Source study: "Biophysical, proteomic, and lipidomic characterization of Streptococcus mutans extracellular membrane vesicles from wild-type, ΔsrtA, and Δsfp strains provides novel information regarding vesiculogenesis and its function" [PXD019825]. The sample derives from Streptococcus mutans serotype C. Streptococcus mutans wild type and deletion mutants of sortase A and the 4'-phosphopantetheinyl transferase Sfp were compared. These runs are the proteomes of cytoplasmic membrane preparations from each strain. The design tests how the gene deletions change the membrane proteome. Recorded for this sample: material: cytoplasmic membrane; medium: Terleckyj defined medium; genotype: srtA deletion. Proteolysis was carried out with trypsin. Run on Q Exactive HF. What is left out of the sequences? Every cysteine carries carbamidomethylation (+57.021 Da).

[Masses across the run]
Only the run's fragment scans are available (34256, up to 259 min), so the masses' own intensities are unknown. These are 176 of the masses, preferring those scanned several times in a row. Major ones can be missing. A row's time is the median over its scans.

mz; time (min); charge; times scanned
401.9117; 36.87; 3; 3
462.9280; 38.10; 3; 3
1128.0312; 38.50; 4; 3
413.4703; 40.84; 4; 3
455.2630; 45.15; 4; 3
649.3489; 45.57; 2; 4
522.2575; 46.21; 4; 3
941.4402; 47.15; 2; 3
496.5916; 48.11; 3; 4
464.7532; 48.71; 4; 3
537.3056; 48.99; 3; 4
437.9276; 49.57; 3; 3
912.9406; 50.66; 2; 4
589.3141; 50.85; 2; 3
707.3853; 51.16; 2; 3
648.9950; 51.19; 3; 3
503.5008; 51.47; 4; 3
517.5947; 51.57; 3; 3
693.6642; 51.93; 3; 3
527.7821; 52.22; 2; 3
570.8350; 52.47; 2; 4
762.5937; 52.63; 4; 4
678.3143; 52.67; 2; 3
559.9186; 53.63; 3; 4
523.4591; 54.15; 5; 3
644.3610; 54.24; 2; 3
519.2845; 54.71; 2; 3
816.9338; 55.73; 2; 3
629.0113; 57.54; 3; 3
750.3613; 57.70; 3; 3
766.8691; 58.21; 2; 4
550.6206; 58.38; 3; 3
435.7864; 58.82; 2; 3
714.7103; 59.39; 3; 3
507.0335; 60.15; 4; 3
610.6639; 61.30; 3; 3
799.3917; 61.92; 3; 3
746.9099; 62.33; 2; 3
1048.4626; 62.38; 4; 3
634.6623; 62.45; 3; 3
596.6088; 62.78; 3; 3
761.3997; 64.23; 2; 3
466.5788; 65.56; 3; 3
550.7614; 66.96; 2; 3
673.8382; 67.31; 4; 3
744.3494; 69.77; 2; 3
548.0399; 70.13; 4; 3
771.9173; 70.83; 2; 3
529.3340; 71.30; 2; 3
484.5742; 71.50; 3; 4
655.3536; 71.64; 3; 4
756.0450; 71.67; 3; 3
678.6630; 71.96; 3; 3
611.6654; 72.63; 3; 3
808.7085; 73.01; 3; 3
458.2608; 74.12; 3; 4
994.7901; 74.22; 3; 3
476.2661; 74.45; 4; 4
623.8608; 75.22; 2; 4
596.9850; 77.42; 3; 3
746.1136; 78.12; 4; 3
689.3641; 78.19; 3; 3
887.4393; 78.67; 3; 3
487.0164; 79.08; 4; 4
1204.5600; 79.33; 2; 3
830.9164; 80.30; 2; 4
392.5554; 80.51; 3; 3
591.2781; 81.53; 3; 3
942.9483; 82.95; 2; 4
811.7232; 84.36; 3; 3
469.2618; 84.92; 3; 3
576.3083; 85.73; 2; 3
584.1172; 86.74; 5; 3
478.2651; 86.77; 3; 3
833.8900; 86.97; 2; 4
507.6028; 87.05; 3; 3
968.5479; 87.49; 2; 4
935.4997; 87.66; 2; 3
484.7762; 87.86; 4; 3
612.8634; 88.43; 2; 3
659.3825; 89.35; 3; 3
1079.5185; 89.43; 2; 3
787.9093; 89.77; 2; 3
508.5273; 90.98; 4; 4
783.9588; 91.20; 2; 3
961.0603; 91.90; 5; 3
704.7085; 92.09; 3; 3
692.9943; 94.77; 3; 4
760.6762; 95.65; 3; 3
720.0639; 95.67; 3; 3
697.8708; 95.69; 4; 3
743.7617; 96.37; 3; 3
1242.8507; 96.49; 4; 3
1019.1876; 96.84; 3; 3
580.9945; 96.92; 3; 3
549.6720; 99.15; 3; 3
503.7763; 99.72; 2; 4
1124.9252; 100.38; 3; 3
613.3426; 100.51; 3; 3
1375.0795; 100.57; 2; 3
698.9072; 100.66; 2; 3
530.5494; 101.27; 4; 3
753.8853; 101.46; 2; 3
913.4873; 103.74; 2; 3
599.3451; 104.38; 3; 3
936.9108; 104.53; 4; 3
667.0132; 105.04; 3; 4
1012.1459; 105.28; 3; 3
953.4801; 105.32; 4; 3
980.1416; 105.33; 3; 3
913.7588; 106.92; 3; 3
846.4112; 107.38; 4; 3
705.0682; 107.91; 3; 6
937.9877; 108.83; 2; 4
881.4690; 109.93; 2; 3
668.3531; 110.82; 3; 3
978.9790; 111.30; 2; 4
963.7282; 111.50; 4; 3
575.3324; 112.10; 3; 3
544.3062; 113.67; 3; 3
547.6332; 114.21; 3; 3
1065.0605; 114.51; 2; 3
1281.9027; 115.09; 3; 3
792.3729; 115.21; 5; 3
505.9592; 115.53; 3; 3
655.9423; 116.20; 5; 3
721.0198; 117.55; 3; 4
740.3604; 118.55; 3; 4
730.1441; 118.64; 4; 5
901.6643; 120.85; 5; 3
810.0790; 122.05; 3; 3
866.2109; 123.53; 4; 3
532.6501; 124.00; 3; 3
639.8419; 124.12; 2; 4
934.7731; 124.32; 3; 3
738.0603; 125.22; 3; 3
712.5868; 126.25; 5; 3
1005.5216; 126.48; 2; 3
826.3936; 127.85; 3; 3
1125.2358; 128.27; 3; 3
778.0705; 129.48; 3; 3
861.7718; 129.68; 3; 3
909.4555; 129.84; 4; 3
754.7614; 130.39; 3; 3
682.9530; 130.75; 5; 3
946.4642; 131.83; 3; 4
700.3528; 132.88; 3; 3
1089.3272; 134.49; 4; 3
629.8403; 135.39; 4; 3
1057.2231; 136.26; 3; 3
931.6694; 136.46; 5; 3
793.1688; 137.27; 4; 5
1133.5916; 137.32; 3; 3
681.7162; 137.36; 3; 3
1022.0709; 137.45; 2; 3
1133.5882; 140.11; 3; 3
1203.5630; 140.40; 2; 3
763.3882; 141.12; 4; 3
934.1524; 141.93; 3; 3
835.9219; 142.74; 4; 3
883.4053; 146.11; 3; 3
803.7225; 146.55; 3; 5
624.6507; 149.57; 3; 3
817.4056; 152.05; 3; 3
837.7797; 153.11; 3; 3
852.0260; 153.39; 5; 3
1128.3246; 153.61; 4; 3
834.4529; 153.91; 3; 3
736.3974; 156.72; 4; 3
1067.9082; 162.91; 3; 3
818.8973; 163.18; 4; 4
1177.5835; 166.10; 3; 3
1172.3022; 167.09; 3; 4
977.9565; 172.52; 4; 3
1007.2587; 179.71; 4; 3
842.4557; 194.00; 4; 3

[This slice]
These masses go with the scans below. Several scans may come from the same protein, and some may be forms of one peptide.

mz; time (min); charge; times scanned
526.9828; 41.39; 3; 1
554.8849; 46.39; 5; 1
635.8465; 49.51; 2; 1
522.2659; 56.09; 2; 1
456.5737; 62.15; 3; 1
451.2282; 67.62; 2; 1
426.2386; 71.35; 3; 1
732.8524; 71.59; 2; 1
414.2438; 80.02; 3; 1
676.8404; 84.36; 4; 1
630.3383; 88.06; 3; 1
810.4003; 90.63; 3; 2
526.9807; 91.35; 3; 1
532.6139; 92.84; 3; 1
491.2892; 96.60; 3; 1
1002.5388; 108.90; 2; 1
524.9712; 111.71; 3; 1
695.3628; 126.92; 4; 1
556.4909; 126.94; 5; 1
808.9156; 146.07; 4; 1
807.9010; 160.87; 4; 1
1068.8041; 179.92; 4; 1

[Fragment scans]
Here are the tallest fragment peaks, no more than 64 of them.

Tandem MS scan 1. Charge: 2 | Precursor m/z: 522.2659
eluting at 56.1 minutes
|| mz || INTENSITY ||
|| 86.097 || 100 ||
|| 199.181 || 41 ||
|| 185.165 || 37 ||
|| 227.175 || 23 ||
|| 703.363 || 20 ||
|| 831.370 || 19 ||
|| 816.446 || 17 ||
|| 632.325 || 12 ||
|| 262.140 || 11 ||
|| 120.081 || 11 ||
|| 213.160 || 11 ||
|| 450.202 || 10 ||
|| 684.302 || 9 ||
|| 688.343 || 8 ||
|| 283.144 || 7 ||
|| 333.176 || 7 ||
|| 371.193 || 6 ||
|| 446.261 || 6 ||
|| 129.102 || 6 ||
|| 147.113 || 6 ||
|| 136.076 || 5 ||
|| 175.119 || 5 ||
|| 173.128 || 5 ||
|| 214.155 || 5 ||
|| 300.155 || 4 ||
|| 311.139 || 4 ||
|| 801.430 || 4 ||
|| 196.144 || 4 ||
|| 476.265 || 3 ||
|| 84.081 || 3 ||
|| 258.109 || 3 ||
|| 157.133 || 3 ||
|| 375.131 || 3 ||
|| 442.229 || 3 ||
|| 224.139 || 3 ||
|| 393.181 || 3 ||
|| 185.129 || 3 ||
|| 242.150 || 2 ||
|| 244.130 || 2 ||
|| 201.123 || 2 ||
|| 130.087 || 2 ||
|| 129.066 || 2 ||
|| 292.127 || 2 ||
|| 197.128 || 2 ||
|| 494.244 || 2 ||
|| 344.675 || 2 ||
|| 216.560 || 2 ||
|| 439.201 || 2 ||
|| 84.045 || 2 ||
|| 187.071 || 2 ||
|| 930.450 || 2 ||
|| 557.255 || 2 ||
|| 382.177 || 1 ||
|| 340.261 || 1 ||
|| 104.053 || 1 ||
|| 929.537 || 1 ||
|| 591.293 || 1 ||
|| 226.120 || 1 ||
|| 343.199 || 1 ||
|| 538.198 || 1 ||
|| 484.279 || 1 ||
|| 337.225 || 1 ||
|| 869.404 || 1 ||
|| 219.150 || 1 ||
Shortlist:
1) LVFYAGMDK [99%]
Source protein: 3-hydroxyacyl-[acyl-carrier-protein] dehydratase FabZ (fabZ, A0AAX1K2D6)
Fragment matches:
| m/z | ion |
|---|---|
| 84.081 | imm(K-NH3) |
| 86.097 | imm(L/I) |
| 104.053 | imm(M) |
| 120.081 | imm(F) |
| 129.066 | int(AG) |
| 129.102 | y1-H2O |
| 130.087 | y1-NH3 |
| 136.076 | imm(Y) |
| 147.113 | y1 |
| 185.165 | a2 |
| 213.160 | b2 |
| 244.130 | y2-H2O |
| 262.140 | y2 |
| 283.144 | int(FY-CO) |
| 292.127 | int(YAG) |
| 311.139 | int(FY) |
| 375.131 | int(AGMD) |
| 382.177 | int(FYA) |
| 393.181 | y3 |
| 450.202 | y4 |
| 684.302 | y6 |
| 831.370 | y7 |
Probable second peptide in the scan: LLIAGELADK, 2+, precursor 521.81. Ions: b2 227.175, y3 333.176, b3 340.261, y4 446.261, y6 632.325, y7 703.363, y8 816.446

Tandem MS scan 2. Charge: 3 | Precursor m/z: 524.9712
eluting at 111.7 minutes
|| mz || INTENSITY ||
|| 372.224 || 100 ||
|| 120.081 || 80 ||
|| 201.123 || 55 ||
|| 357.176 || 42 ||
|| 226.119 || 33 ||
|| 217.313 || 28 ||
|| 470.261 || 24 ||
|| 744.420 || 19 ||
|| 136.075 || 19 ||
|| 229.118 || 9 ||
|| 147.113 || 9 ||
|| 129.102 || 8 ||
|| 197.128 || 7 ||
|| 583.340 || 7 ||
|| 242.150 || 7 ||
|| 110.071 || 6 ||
Shortlist:
1) DIQLLVFSATIPQK [99%]
Source protein: DEAD-box ATP-dependent RNA helicase CshB (cshB, A0AAX1JZX5)
Fragment matches:
| m/z | ion |
|---|---|
| 120.081 | imm(F) |
| 129.102 | y1-H2O |
| 147.113 | y1 |
| 201.123 | a2 |
| 226.119 | int(PQ) |
| 229.118 | b2 |
| 242.150 | int(IQ) |
| 357.176 | b3 |
| 372.224 | y3 |
| 470.261 | b4 |
| 583.340 | b5 |
| 744.420 | y7 |

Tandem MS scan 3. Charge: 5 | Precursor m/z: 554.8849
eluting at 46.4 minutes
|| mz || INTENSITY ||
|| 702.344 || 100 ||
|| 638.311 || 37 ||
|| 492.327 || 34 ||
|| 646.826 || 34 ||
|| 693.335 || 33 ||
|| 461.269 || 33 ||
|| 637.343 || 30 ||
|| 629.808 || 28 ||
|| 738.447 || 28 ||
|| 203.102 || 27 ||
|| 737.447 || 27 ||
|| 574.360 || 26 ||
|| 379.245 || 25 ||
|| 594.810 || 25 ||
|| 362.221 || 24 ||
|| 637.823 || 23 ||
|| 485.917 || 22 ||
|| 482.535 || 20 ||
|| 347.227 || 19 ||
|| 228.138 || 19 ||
Shortlist:
1) KTWQHLHQESQPPLNENELNSIK [90%]
Source protein: Pantothenate kinase (coaA, Q8DU31)
Fragment matches:
| m/z | ion |
|---|---|
| 347.227 | y3 |
| 461.269 | y4 |
| 574.360 | y5 |
| 594.810 | b9²⁺ |
| 629.808 | b10-NH3²⁺ |
| 638.311 | b10²⁺ |
| 693.335 | b11-H2O²⁺ |
| 702.344 | b11²⁺ |

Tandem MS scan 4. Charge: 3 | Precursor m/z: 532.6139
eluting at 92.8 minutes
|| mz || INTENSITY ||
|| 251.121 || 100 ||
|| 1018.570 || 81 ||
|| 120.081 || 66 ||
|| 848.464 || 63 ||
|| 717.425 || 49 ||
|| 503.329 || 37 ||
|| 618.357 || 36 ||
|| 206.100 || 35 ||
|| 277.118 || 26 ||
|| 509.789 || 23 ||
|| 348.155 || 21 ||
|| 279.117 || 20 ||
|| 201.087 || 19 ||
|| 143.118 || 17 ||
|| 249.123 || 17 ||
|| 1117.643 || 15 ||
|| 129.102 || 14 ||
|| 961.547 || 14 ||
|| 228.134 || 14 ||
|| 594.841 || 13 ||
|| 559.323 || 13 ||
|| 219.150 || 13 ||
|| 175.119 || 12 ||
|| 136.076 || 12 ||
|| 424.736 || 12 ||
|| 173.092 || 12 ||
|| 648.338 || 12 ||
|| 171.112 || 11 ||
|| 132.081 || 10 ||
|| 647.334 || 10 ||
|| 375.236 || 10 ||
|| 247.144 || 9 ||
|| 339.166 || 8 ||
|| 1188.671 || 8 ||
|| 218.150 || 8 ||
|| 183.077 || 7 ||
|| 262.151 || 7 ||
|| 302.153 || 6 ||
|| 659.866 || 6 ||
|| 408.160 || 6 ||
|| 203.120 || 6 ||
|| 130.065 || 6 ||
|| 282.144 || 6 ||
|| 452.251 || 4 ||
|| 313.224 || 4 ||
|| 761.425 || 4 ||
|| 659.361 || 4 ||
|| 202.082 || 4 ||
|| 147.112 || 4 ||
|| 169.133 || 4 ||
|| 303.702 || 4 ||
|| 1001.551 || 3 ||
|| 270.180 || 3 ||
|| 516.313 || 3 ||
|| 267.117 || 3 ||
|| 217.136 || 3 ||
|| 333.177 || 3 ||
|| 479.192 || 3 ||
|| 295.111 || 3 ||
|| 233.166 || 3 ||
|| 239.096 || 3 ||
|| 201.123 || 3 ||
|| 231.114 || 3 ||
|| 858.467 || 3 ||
Shortlist:
1) MFEAVGLMVDKLSR [99%]
Source protein: Pseudouridine synthase (rluB, Q8DSR0)
Fragment matches:
| m/z | ion |
|---|---|
| 120.081 | imm(F) |
| 143.118 | int(AV-CO) |
| 171.112 | int(AV) |
| 173.092 | int(EA-CO) |
| 175.119 | y1 |
| 183.077 | int(EA-H2O) |
| 201.087 | int(EA) |
| 201.123 | int(LS) |
| 203.120 | int(MV-CO) |
| 228.134 | int(AVG) |
| 231.114 | int(MV) |
| 249.123 | int(FE-CO) |
| 251.121 | a2 |
| 262.151 | y2 |
| 270.180 | int(VGL) |
| 277.118 | int(FE) |
| 279.117 | b2 |
| 302.153 | int(GLM) |
| 348.155 | int(FEA) |
| 375.236 | y3 |
| 408.160 | b3 |
| 424.736 | y7²⁺ |
| 479.192 | b4 |
| 503.329 | y4 |
| 509.789 | y9²⁺ |
| 559.323 | y10²⁺ |
| 594.841 | y11²⁺ |
| 618.357 | y5 |
| 659.361 | y12²⁺ |
| 717.425 | y6 |
| 848.464 | y7 |
| 961.547 | y8 |
| 1001.551 | y9-NH3 |
| 1018.570 | y9 |
| 1117.643 | y10 |
| 1188.671 | y11 |

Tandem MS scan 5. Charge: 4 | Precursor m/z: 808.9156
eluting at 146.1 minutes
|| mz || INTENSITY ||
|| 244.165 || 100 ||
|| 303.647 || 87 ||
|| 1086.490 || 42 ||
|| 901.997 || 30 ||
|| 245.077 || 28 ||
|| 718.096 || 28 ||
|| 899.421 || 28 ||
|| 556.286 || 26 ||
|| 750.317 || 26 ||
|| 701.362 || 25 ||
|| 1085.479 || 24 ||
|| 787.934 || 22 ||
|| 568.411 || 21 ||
Shortlist:
1) AHTFVVDEADMTLDLGFLDTVDKIAASLPK [60%]
2) anything else [40%]
Source protein: DEAD-box ATP-dependent RNA helicase CshB (cshB, A0AAX1JZX5), if the peptide is right
Fragment matches:
| m/z | ion |
|---|---|
| 244.165 | y2 |
| 245.077 | int(DE) |
| 556.286 | b5 |
| 787.934 | y15²⁺ |
| 899.421 | b8 |
| 901.997 | y17²⁺ |
| 1085.479 | b10 |

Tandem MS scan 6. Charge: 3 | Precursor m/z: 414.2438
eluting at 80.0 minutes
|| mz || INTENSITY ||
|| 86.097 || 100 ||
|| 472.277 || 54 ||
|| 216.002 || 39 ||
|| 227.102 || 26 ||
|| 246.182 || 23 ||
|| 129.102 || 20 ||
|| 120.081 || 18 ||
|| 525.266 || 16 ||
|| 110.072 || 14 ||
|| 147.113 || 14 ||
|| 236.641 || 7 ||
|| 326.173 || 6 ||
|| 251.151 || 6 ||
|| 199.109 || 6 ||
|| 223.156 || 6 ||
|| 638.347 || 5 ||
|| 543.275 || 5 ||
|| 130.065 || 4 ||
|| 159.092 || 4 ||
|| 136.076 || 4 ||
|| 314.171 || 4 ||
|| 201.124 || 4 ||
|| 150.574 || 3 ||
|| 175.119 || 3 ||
Shortlist:
1) QTVVDLLPEVK [90%]
Source protein: Pseudouridine synthase (rluB, Q8DSR0)
Fragment matches:
| m/z | ion |
|---|---|
| 86.097 | imm(L/I) |
| 129.102 | y1-H2O |
| 147.113 | y1 |
| 199.109 | int(PE-CO) |
| 201.124 | int(TV) |
| 227.102 | int(PE) |
| 236.641 | y4²⁺ |
| 246.182 | y2 |
| 314.171 | int(VVD) |
| 326.173 | int(PEV) |
| 472.277 | y4 |
| 525.266 | b5-H2O |
| 543.275 | b5 |
| 638.347 | b6-H2O |

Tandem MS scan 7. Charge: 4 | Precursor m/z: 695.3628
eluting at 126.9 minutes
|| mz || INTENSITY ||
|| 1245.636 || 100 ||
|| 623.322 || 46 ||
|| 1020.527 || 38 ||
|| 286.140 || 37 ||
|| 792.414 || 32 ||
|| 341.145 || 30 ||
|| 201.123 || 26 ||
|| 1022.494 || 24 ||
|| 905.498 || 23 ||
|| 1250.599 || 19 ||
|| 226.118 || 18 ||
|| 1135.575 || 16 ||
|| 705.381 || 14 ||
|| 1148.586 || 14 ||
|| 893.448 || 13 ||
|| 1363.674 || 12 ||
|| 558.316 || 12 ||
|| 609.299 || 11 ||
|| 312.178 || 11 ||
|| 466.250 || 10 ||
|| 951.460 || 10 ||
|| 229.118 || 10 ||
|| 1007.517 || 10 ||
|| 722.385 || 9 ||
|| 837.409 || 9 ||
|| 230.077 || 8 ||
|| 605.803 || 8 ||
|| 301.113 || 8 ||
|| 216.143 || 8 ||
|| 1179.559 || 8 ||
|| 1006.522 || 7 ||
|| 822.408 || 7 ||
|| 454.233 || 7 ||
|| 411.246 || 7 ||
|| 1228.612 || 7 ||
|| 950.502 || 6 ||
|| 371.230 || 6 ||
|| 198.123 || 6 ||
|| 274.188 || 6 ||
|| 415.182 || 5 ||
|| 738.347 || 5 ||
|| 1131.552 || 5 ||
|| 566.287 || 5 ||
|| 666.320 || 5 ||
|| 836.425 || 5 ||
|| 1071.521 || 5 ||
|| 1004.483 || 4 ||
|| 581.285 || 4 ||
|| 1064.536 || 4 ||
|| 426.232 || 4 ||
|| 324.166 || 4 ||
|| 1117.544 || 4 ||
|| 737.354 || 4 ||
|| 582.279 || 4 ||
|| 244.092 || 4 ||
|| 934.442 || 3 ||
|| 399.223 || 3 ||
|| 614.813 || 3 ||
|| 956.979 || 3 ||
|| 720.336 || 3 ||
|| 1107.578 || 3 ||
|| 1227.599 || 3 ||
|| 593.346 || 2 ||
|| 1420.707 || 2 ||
Shortlist:
1) GLDIEGVSHVINDAIPQDLSFFVHR [99%]
Source protein: DEAD-box ATP-dependent RNA helicase CshB (cshB, A0AAX1JZX5)
Fragment matches:
| m/z | ion |
|---|---|
| 198.123 | int(PQ-CO) |
| 201.123 | int(LS) |
| 226.118 | int(PQ) |
| 229.118 | int(LD) |
| 230.077 | int(ND) |
| 244.092 | int(QD) |
| 286.140 | b3 |
| 301.113 | int(NDA) |
| 312.178 | y2 |
| 324.166 | int(VSH) |
| 341.145 | int(PQD) |
| 371.230 | a4 |
| 399.223 | b4 |
| 411.246 | y3 |
| 415.182 | int(DIEG) |
| 558.316 | y4 |
| 566.287 | y9-NH3²⁺ |
| 614.813 | y10-NH3²⁺ |
| 623.322 | y10²⁺ |
| 705.381 | y5 |
| 792.414 | y6 |
| 905.498 | y7 |
| 1007.517 | b10 |
| 1020.527 | y8 |
| 1131.552 | y9-NH3 |
| 1148.586 | y9 |
| 1228.612 | y10-NH3 |
| 1245.636 | y10 |
| 1420.707 | b14 |

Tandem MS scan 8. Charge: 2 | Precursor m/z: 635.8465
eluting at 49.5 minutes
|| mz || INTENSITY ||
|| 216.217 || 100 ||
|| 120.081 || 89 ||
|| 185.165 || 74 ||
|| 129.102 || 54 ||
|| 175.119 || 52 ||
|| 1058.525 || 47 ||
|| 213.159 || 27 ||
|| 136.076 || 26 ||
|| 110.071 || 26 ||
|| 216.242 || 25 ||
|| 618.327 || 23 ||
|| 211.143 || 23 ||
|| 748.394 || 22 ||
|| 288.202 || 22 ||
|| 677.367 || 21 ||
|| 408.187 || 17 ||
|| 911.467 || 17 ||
Compared with scan 1, this peptide measures about 227.16 Da heavier. The peaks in common include that scan's b2. Shifted by that mass: scan 1's y4 to 677.367 (y6 here), y6 to 911.467 (y8 here), y7 to 1058.525 (y9 here).
Shortlist:
1) LVFYAGMDKVK [90%]
Source protein: 3-hydroxyacyl-[acyl-carrier-protein] dehydratase FabZ (fabZ, A0AAX1K2D6)
Fragment matches:
| m/z | ion |
|---|---|
| 120.081 | imm(F) |
| 129.102 | y1-H2O |
| 136.076 | imm(Y) |
| 185.165 | a2 |
| 213.159 | b2 |
| 677.367 | y6 |
| 748.394 | y7 |
| 911.467 | y8 |
| 1058.525 | y9 |

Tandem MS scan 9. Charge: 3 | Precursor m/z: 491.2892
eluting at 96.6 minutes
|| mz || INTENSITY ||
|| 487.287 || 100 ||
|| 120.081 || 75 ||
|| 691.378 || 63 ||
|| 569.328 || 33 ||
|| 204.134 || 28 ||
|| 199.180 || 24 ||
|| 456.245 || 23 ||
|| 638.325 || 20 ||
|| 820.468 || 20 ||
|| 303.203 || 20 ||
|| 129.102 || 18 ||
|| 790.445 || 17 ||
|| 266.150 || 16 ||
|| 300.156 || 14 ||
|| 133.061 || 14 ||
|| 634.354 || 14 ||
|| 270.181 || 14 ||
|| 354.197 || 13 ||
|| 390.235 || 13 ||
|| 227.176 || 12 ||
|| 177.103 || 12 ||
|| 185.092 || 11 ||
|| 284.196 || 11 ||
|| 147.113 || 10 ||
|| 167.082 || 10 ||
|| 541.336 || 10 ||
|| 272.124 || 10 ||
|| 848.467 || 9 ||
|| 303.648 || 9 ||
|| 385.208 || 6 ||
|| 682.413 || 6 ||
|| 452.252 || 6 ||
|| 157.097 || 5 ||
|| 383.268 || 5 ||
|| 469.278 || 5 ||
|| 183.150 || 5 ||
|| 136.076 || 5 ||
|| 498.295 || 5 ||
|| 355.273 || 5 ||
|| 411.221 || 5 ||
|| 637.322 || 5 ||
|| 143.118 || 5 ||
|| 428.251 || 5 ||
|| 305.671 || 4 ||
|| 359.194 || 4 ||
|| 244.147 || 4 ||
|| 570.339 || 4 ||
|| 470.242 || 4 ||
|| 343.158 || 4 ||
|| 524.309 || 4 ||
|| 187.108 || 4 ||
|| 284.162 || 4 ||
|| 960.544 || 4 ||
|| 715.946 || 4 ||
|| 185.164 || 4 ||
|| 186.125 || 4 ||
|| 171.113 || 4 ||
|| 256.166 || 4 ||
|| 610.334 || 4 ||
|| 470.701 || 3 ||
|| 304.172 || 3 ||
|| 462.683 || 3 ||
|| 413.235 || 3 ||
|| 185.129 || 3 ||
Shortlist:
1) ILADVGLVGFPSVGK [99%]
Source protein: GTPase Obg (obg, Q8DUU2)
Fragment matches:
| m/z | ion |
|---|---|
| 120.081 | imm(F) |
| 129.102 | y1-H2O |
| 143.118 | int(GL-CO) |
| 147.113 | y1 |
| 157.097 | int(VG) |
| 167.082 | int(PS-H2O) |
| 171.113 | int(GL) |
| 185.092 | int(PS) |
| 185.129 | int(LA) |
| 186.125 | y2-H2O |
| 187.108 | y2-NH3 |
| 199.180 | a2 |
| 204.134 | y2 |
| 227.176 | b2 |
| 244.147 | y5²⁺ |
| 266.150 | int(PSV-H2O) |
| 270.181 | int(VGL) |
| 272.124 | int(DVG) |
| 284.162 | int(PSV) |
| 300.156 | int(LAD) |
| 303.203 | y3 |
| 343.158 | int(ADVG) |
| 385.208 | int(DVGL) |
| 390.235 | y4 |
| 413.235 | b4 |
| 469.278 | y5-H2O |
| 487.287 | y5 |
| 541.336 | a6 |
| 569.328 | b6 |
| 634.354 | y6 |
| 682.413 | b7 |
| 691.378 | y7 |
| 790.445 | y8 |
| 960.544 | y10 |

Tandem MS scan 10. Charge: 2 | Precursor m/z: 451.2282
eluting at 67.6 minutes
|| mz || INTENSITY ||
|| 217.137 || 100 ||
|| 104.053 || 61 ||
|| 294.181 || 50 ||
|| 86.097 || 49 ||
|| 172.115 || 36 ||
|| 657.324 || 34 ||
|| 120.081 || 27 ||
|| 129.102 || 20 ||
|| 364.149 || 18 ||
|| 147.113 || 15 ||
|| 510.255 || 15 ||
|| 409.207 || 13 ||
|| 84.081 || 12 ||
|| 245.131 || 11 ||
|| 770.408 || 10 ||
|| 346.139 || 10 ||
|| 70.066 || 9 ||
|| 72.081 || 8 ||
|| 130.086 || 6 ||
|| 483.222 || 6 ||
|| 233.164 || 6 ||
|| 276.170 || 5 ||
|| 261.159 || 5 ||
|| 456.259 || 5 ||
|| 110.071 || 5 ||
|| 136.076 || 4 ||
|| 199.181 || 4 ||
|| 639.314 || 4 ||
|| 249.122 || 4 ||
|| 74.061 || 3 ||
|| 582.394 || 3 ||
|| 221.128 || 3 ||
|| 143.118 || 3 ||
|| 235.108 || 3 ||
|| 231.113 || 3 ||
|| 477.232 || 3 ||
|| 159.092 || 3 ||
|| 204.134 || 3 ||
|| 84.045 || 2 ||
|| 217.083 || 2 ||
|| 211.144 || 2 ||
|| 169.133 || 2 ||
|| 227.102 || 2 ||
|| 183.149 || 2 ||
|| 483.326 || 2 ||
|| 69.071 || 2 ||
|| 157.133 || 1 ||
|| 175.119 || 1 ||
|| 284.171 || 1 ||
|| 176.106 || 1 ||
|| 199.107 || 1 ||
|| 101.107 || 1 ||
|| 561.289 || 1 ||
Shortlist:
1) MLFTDFK [99%]
Source protein: DEAD-box ATP-dependent RNA helicase CshB (cshB, A0AAX1JZX5)
Fragment matches:
| m/z | ion |
|---|---|
| 74.061 | imm(T) |
| 84.081 | imm(K-NH3) |
| 86.097 | imm(L/I) |
| 101.107 | imm(K) |
| 104.053 | imm(M) |
| 120.081 | imm(F) |
| 129.102 | y1-H2O |
| 130.086 | y1-NH3 |
| 147.113 | y1 |
| 217.083 | int(TD) |
| 217.137 | a2 |
| 221.128 | int(FT-CO) |
| 231.113 | int(FT-H2O) |
| 233.164 | int(LF-CO) |
| 245.131 | b2 |
| 249.122 | int(FT) |
| 261.159 | int(LF) |
| 276.170 | y2-H2O |
| 294.181 | y2 |
| 346.139 | int(FTD-H2O) |
| 364.149 | int(FTD) |
| 409.207 | y3 |
| 477.232 | int(LFTD) |
| 510.255 | y4 |
| 639.314 | y5-H2O |
| 657.324 | y5 |
| 770.408 | y6 |

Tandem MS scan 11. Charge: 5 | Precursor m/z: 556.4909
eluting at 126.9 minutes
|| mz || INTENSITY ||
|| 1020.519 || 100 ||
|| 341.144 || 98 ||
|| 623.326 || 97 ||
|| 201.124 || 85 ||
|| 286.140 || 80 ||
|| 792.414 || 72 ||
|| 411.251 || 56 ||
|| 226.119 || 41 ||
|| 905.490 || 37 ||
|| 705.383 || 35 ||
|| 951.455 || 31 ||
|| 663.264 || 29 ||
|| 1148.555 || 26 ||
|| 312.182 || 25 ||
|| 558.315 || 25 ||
The same neutral mass as scan 7, at another charge and at about the same time. Shared peaks include scan 7's y2, y3, y4, y5, y6, y7, y8 and y10²⁺.
Shortlist:
1) GLDIEGVSHVINDAIPQDLSFFVHR [90%]
Source protein: DEAD-box ATP-dependent RNA helicase CshB (cshB, A0AAX1JZX5)
Fragment matches:
| m/z | ion |
|---|---|
| 201.124 | int(LS) |
| 226.119 | int(PQ) |
| 286.140 | b3 |
| 312.182 | y2 |
| 341.144 | int(PQD) |
| 411.251 | y3 |
| 558.315 | y4 |
| 623.326 | y10²⁺ |
| 705.383 | y5 |
| 792.414 | y6 |
| 905.490 | y7 |
| 1020.519 | y8 |

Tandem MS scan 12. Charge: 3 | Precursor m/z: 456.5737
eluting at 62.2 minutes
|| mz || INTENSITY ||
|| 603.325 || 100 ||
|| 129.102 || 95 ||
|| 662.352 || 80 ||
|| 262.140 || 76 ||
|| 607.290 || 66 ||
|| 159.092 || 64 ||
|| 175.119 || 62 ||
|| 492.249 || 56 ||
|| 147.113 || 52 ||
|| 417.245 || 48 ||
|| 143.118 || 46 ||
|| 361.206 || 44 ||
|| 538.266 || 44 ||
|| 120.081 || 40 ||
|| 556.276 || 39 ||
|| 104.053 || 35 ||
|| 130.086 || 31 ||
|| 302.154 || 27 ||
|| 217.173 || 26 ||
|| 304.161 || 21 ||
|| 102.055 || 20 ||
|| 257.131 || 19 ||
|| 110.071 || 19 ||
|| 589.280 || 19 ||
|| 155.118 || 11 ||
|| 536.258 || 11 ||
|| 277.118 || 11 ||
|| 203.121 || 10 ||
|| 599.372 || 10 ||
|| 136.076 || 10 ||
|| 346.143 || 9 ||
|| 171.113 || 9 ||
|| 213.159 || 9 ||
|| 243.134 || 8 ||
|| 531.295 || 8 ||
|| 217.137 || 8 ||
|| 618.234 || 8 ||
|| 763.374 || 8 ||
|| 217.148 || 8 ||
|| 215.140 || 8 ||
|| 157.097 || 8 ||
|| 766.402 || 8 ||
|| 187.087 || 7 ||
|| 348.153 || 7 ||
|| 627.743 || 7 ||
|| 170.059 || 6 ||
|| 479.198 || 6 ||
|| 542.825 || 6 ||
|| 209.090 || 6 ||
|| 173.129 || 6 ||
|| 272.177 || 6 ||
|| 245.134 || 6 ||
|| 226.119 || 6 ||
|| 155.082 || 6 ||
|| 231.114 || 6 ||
Shortlist:
1) KMFEAVGLMVDK [99%]
Source protein: Pseudouridine synthase (rluB, Q8DSR0)
Fragment matches:
| m/z | ion |
|---|---|
| 102.055 | imm(E) |
| 104.053 | imm(M) |
| 120.081 | imm(F) |
| 129.102 | y1-H2O |
| 130.086 | y1-NH3 |
| 147.113 | y1 |
| 262.140 | y2 |
| 302.154 | int(GLM) |
| 346.143 | int(MVD) |
| 348.153 | int(FEA) |
| 361.206 | y3 |
| 479.198 | int(MFEA) |
| 492.249 | y4 |
| 536.258 | b4 |
| 589.280 | b5-H2O |
| 607.290 | b5 |
| 662.352 | y6 |
| 763.374 | b7 |

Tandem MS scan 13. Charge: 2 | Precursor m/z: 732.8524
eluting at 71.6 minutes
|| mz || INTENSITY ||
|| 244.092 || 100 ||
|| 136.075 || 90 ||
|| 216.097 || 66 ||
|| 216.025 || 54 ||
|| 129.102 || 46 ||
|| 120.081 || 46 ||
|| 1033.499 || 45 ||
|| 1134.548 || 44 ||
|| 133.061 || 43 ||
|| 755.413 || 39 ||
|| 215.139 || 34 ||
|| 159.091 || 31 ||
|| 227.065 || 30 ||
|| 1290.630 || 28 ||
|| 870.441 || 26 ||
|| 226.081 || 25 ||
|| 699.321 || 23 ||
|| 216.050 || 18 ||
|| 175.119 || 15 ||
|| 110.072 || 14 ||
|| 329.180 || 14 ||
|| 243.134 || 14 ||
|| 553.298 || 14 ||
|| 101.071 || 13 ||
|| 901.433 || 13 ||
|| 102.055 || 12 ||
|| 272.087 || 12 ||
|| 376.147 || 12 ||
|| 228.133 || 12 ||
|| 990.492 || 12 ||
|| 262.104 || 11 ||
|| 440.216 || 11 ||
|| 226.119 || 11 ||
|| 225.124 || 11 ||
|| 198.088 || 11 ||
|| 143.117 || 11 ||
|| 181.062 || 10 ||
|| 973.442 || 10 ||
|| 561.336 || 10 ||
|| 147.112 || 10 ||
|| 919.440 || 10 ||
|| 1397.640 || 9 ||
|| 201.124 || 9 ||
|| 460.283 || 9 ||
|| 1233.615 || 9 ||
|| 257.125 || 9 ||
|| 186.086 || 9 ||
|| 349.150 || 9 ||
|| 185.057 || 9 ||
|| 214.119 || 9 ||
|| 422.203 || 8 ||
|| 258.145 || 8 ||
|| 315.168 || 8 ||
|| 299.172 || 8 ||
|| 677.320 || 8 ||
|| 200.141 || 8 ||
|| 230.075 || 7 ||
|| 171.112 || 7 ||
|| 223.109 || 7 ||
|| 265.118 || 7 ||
Shortlist:
1) EISQLYNAAVNEN [99%]
Source protein: Pseudouridine synthase (rluB, Q8DSR0)
Fragment matches:
| m/z | ion |
|---|---|
| 101.071 | imm(Q) |
| 102.055 | a1 |
| 133.061 | y1 |
| 136.075 | imm(Y) |
| 215.139 | a2 |
| 225.124 | b2-H2O |
| 243.134 | b2 |
| 244.092 | y2-H2O |
| 257.125 | int(NAA) |
| 262.104 | y2 |
| 329.180 | int(ISQ) |
| 349.150 | int(YNA) |
| 376.147 | y3 |
| 440.216 | b4-H2O |
| 553.298 | b5-H2O |
| 990.492 | b9 |

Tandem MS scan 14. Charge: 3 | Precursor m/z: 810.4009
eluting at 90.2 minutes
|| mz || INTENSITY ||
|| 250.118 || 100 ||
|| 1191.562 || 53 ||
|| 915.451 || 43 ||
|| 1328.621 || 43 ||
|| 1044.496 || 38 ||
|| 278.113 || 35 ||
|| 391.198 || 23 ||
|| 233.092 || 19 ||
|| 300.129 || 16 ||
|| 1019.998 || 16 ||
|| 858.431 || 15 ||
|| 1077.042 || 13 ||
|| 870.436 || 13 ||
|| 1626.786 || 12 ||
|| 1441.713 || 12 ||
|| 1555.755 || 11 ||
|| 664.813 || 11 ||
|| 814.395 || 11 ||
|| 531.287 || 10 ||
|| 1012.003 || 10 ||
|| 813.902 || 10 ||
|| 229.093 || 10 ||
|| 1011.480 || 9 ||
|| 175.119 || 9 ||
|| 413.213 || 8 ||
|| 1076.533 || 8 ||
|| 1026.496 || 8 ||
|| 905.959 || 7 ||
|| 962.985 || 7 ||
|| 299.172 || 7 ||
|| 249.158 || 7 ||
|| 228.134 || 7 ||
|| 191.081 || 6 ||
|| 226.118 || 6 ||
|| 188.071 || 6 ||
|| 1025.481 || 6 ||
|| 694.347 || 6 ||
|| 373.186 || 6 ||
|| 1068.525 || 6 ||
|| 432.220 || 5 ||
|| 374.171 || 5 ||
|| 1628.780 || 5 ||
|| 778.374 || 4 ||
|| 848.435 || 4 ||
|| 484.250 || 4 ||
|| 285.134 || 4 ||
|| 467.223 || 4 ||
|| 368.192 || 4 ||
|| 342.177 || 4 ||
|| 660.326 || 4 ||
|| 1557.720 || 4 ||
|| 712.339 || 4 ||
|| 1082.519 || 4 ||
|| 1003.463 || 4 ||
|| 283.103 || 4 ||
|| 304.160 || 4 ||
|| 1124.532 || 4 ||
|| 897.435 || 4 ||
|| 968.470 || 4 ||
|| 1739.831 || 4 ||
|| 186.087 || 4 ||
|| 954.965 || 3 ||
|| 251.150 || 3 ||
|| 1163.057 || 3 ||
Shortlist:
1) NYINNALANLHFEGPTEVQER [99%]
Source protein: DEAD-box ATP-dependent RNA helicase CshB (cshB, A0AAX1JZX5)
Fragment matches:
| m/z | ion |
|---|---|
| 175.119 | y1 |
| 186.087 | int(NA) |
| 228.134 | int(IN) |
| 229.093 | int(NN) |
| 250.118 | a2 |
| 251.150 | int(LH) |
| 278.113 | b2 |
| 285.134 | int(HF) |
| 299.172 | int(NAL) |
| 300.129 | int(NNA) |
| 304.160 | y2 |
| 342.177 | int(INN) |
| 373.186 | b3-H2O |
| 374.171 | b3-NH3 |
| 391.198 | b3 |
| 413.213 | int(INNA) |
| 432.220 | y3 |
| 531.287 | y4 |
| 660.326 | y5 |
| 664.813 | y11²⁺ |
| 778.374 | y13²⁺ |
| 813.902 | y14²⁺ |
| 858.431 | y7 |
| 870.436 | y15²⁺ |
| 897.435 | y8-H2O |
| 905.959 | y16²⁺ |
| 915.451 | y8 |
| 962.985 | y17²⁺ |
| 1011.480 | y18-NH3²⁺ |
| 1019.998 | y18²⁺ |
| 1044.496 | y9 |
| 1076.533 | y19²⁺ |
| 1077.042 | y19²⁺ iso1 |
| 1191.562 | y10 |
| 1328.621 | y11 |
| 1441.713 | y12 |
| 1555.755 | y13 |
| 1626.786 | y14 |

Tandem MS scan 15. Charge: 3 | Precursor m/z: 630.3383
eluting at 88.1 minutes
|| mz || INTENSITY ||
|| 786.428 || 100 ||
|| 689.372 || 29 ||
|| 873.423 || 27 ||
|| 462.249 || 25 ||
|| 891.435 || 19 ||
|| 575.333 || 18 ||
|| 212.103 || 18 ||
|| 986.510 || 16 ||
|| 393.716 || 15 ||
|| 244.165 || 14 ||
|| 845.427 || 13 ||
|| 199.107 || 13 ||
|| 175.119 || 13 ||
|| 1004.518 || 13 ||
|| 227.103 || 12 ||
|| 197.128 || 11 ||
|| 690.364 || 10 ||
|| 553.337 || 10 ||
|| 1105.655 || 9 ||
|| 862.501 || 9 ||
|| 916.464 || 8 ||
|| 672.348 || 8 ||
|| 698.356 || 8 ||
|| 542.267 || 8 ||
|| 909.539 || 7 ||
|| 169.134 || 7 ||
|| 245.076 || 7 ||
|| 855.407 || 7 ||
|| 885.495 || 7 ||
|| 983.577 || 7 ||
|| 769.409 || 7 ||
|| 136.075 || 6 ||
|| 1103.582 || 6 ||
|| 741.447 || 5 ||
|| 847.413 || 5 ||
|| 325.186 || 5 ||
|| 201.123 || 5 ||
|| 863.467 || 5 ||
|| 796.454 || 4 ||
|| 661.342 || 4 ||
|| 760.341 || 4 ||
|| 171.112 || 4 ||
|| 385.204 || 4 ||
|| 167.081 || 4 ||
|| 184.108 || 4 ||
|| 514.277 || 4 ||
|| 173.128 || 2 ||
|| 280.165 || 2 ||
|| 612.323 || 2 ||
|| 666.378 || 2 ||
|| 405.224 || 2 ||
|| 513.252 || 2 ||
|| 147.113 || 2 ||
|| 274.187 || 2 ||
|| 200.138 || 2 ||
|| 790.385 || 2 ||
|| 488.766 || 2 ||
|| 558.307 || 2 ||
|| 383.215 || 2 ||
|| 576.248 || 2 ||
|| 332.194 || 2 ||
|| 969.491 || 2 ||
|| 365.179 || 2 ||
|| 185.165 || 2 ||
Shortlist:
1) IGAYHFTTIVPNLGMVR [90%]
Source protein: GTPase Obg (obg, Q8DUU2)
Fragment matches:
| m/z | ion |
|---|---|
| 136.075 | imm(Y) |
| 169.134 | int(VP-CO) |
| 171.112 | b2 |
| 175.119 | y1 |
| 184.108 | int(PN-CO) |
| 197.128 | int(VP) |
| 212.103 | int(PN) |
| 274.187 | y2 |
| 325.186 | int(PNL) |
| 385.204 | y7-NH3²⁺ |
| 393.716 | y7²⁺ |
| 405.224 | y3 |
| 462.249 | y4 |
| 514.277 | a5 |
| 542.267 | b5 |
| 558.307 | y5-NH3 |
| 575.333 | y5 |
| 672.348 | y6-NH3 |
| 689.372 | y6 |
| 786.428 | y7 |
| 790.385 | b7 |
| 873.423 | b8-H2O |
| 885.495 | y8 |
| 891.435 | b8 |
| 986.510 | b9-H2O |
| 1004.518 | b9 |
| 1103.582 | b10 |

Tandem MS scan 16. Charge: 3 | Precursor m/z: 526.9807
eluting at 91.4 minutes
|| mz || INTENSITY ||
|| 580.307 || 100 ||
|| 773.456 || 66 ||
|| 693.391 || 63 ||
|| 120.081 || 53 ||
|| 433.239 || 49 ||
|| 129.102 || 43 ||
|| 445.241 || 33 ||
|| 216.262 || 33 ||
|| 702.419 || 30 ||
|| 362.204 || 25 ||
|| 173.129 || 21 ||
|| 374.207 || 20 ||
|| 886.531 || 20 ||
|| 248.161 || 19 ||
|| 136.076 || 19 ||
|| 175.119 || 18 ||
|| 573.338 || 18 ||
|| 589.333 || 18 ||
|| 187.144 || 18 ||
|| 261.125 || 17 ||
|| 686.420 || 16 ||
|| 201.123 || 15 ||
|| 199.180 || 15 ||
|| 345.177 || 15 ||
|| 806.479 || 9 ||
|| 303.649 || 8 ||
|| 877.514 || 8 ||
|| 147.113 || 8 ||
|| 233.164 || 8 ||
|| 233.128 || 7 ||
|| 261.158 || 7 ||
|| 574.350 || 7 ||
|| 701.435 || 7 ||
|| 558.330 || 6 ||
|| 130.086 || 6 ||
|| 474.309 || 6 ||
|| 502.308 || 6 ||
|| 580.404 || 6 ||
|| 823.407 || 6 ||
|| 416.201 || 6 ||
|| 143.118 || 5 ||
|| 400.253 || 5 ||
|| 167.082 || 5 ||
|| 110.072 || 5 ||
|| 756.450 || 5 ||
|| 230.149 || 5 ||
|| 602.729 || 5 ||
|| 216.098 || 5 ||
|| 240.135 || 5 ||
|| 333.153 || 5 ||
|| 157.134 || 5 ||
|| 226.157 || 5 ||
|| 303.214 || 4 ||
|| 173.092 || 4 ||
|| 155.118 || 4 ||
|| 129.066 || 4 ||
Shortlist:
1) SLKPYLAIIFANTK [99%]
Source protein: DEAD-box ATP-dependent RNA helicase CshB (cshB, A0AAX1JZX5)
Fragment matches:
| m/z | ion |
|---|---|
| 120.081 | imm(F) |
| 129.102 | y1-H2O |
| 130.086 | y1-NH3 |
| 136.076 | imm(Y) |
| 147.113 | y1 |
| 173.092 | y3-NH3²⁺ |
| 173.129 | a2 |
| 201.123 | b2 |
| 216.098 | int(NT) |
| 226.157 | int(KP) |
| 230.149 | y2-H2O |
| 233.128 | int(PY-CO) |
| 233.164 | int(IF-CO) |
| 248.161 | y2 |
| 261.125 | int(PY) |
| 261.158 | int(IF) |
| 333.153 | int(FAN) |
| 345.177 | y3-NH3 |
| 362.204 | y3 |
| 374.207 | int(PYL) |
| 433.239 | y4 |
| 445.241 | int(PYLA) |
| 558.330 | int(PYLAI) |
| 580.307 | y5 |
| 589.333 | b5 |
| 693.391 | y6 |
| 702.419 | b6 |
| 773.456 | b7 |
| 806.479 | y7 |
| 877.514 | y8 |
| 886.531 | b8 |

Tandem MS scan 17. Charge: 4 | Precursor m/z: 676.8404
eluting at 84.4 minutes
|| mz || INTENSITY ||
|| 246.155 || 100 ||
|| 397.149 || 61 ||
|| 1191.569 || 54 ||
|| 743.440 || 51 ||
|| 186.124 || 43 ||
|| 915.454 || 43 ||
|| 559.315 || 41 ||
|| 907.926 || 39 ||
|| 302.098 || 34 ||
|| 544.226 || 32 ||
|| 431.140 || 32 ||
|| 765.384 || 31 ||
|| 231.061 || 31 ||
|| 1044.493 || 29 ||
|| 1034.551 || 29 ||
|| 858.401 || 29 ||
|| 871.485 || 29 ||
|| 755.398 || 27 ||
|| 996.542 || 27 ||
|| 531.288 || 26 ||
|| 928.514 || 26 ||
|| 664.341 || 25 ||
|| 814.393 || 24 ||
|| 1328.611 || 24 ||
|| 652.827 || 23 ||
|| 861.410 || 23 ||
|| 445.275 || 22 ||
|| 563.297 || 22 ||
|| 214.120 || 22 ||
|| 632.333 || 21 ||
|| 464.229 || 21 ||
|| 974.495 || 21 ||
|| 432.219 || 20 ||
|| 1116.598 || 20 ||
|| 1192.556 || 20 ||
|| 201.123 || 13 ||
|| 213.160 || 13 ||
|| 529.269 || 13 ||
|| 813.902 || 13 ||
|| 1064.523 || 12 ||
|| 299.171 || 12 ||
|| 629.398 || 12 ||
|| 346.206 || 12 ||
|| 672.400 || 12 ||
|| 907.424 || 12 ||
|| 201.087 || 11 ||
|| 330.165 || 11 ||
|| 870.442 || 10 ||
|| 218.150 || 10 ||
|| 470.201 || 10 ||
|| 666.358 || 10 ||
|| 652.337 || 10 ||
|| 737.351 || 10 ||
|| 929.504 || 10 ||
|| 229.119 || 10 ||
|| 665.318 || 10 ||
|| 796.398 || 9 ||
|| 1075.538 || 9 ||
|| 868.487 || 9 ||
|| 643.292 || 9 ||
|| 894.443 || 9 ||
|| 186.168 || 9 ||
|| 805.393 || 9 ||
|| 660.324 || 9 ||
Relative to scan 14, this peptide measures about 275.15 Da heavier. The peaks in common include scan 14's y4, y5, y8, y9, y10, y11, y14²⁺ and y15²⁺. Shifted by that mass: scan 14's b3 to 666.358 (b5 here).
Shortlist:
1) FKNYINNALANLHFEGPTEVQER [99%]
Source protein: DEAD-box ATP-dependent RNA helicase CshB (cshB, A0AAX1JZX5)
Fragment matches:
| m/z | ion |
|---|---|
| 299.171 | int(NAL) |
| 330.165 | int(TEV) |
| 432.219 | y3 |
| 531.288 | y4 |
| 632.333 | b11²⁺ |
| 643.292 | y5-NH3 |
| 660.324 | y5 |
| 666.358 | b5 |
| 805.393 | y14-NH3²⁺ |
| 813.902 | y14²⁺ |
| 870.442 | y15²⁺ |
| 894.443 | b7 |
| 915.454 | y8 |
| 1044.493 | y9 |
| 1191.569 | y10 |
| 1328.611 | y11 |

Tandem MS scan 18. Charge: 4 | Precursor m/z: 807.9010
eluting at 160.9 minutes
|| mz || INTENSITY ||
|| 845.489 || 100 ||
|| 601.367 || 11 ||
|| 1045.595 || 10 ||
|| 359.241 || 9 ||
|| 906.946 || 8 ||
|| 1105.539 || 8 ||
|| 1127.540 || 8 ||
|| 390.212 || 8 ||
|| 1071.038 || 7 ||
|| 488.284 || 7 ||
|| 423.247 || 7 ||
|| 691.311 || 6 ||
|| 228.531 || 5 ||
Shortlist:
1) TWQHLHQESQPPLNENELNSIKSLNDR at M+1 [30%]
2) anything else [70%]
Source protein: Pantothenate kinase (coaA, Q8DU31), if the peptide is right
Fragment matches:
| m/z | ion |
|---|---|
| 423.247 | y7²⁺ |
| 845.489 | y7 |

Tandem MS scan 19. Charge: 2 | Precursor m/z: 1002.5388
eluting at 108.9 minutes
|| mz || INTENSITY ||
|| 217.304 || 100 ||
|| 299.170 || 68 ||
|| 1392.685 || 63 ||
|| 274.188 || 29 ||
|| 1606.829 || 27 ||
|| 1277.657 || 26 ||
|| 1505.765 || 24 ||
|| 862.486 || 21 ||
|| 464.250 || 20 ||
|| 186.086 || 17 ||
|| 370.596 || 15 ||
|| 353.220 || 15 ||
Shortlist:
1) QGLVTLN(+0.98)GQMVTELATTVK [90%]
Source protein: Pseudouridine synthase (rluB, Q8DSR0)
Fragment matches:
| m/z | ion |
|---|---|
| 186.086 | b2 |
| 299.170 | b3 |
| 862.486 | y8 |
| 1277.657 | y12 |
| 1392.685 | y13 |
| 1505.765 | y14 |
| 1606.829 | y15 |

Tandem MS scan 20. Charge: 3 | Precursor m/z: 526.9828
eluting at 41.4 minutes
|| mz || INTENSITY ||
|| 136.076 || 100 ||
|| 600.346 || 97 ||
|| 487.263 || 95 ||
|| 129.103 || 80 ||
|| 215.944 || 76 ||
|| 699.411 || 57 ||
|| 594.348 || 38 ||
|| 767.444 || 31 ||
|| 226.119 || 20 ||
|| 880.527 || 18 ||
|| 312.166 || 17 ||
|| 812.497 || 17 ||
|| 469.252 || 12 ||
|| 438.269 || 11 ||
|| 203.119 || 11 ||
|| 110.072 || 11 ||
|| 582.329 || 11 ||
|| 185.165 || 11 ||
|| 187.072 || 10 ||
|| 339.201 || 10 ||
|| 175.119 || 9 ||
Shortlist:
1) LKATQPQIVIGTPGR [90%]
Source protein: DEAD-box ATP-dependent RNA helicase CshB (cshB, A0AAX1JZX5)
Fragment matches:
| m/z | ion |
|---|---|
| 175.119 | y1 |
| 226.119 | int(QP) |
| 312.166 | y3-NH3 |
| 339.201 | int(PQI) |
| 438.269 | int(PQIV) |
| 469.252 | y5-H2O |
| 487.263 | y5 |
| 600.346 | y6 |
| 699.411 | y7 |
| 767.444 | b7 |
| 812.497 | y8 |
| 880.527 | b8 |

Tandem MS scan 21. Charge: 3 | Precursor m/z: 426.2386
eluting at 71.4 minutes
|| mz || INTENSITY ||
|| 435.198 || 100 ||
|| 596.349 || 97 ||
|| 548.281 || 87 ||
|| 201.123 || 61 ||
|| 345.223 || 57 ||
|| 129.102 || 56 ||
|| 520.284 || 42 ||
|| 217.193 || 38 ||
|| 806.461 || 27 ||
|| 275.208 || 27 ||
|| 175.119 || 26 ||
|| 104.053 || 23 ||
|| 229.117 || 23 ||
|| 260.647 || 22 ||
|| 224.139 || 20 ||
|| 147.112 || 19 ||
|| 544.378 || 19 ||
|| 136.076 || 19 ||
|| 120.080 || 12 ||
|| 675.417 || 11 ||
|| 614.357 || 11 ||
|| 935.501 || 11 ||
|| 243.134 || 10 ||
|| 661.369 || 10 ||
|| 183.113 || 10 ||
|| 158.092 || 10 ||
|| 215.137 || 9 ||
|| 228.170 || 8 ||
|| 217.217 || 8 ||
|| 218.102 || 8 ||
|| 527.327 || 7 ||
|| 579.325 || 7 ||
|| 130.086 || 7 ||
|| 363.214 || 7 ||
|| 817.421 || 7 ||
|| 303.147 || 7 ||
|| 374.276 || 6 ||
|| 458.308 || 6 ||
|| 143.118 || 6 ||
Shortlist:
1) LDLEMMGLVKK [99%]
Source protein: DEAD-box ATP-dependent RNA helicase CshB (cshB, A0AAX1JZX5)
Fragment matches:
| m/z | ion |
|---|---|
| 104.053 | imm(M) |
| 129.102 | y1-H2O |
| 130.086 | y1-NH3 |
| 147.112 | y1 |
| 201.123 | a2 |
| 229.117 | b2 |
| 275.208 | y2 |
| 374.276 | y3 |
| 544.378 | y5 |
| 675.417 | y6 |
| 806.461 | y7 |
| 935.501 | y8 |

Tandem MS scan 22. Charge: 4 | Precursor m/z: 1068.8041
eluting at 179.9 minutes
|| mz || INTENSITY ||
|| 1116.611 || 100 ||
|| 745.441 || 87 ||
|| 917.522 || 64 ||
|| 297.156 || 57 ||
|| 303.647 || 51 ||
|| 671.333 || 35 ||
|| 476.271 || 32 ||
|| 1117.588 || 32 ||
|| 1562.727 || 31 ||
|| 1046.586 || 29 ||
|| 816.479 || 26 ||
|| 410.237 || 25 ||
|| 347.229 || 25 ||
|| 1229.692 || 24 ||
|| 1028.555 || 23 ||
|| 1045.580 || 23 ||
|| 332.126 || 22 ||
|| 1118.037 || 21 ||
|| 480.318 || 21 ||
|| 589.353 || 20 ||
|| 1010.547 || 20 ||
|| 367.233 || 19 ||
Shortlist:
1) NVTINEPFFNGHFPQYPVMPGVLIMEALAQTAGVLELSK [90%]
Source protein: 3-hydroxyacyl-[acyl-carrier-protein] dehydratase FabZ (fabZ, A0AAX1K2D6)
Fragment matches:
| m/z | ion |
|---|---|
| 297.156 | b3-H2O |
| 332.126 | int(MEA) |
| 347.229 | y3 |
| 367.233 | int(PGVL) |
| 410.237 | b4-H2O |
| 476.271 | y4 |
| 480.318 | int(PGVLI) |
| 589.353 | y5 |
| 671.333 | b6 |
| 745.441 | y7 |
| 816.479 | y8 |
| 917.522 | y9 |
| 1028.555 | y10-NH3 |
| 1045.580 | y10 |
| 1046.586 | y10 iso1 |
| 1116.611 | y11 |
| 1229.692 | y12 |

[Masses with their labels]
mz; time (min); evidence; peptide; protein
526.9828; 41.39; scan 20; LKATQPQIVIGTPGR; cshB
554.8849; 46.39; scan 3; KTWQHLHQESQPPLNENELNSIK; coaA
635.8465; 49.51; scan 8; LVFYAGMDKVK; fabZ
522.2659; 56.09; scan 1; LVFYAGMDK; fabZ
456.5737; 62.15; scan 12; KMFEAVGLMVDK; rluB
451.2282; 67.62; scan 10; MLFTDFK; cshB
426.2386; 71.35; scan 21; LDLEMMGLVKK; cshB
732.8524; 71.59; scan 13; EISQLYNAAVNEN; rluB
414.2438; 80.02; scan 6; QTVVDLLPEVK; rluB
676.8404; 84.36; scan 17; FKNYINNALANLHFEGPTEVQER; cshB
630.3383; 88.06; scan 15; IGAYHFTTIVPNLGMVR; obg
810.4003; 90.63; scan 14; NYINNALANLHFEGPTEVQER; cshB
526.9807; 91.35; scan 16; SLKPYLAIIFANTK; cshB
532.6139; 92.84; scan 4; MFEAVGLMVDKLSR; rluB
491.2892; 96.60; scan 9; ILADVGLVGFPSVGK; obg
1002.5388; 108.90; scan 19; QGLVTLN(+0.98)GQMVTELATTVK; rluB
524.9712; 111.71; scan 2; DIQLLVFSATIPQK; cshB
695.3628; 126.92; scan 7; GLDIEGVSHVINDAIPQDLSFFVHR; cshB
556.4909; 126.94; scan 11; GLDIEGVSHVINDAIPQDLSFFVHR; cshB
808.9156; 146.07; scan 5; AHTFVVDEADMTLDLGFLDTVDKIAASLPK (uncertain); cshB, if the peptide is right
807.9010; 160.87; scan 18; TWQHLHQESQPPLNENELNSIKSLNDR at M+1 (only a guess); coaA, if the peptide is right
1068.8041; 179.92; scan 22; NVTINEPFFNGHFPQYPVMPGVLIMEALAQTAGVLELSK; fabZ

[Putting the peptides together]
- Scans 1, 8 and 22: 3 peptides of 3-hydroxyacyl-[acyl-carrier-protein] dehydratase FabZ (fabZ, A0AAX1K2D6). These scans cover residues 36-74 and 81-91 of its 140 residues.
- Scans 2, 7, 10, 11, 14, 16, 17, 20 and 21: 8 peptides of DEAD-box ATP-dependent RNA helicase CshB (cshB, A0AAX1JZX5). These scans cover residues 1-30, 118-132, 177-190, 239-252, 305-329 and 393-403 of its 447 residues. Scan 5 may belong here too.
- Scans 4, 6, 12, 13 and 19: 5 peptides of Pseudouridine synthase (rluB, Q8DSR0). These scans cover residues 24-42, 81-91, 191-205 and 228-240 of its 240 residues.
- Scans 9 and 15: 2 peptides of GTPase Obg (obg, Q8DUU2). These scans cover residues 159-173 and 187-203 of its 436 residues.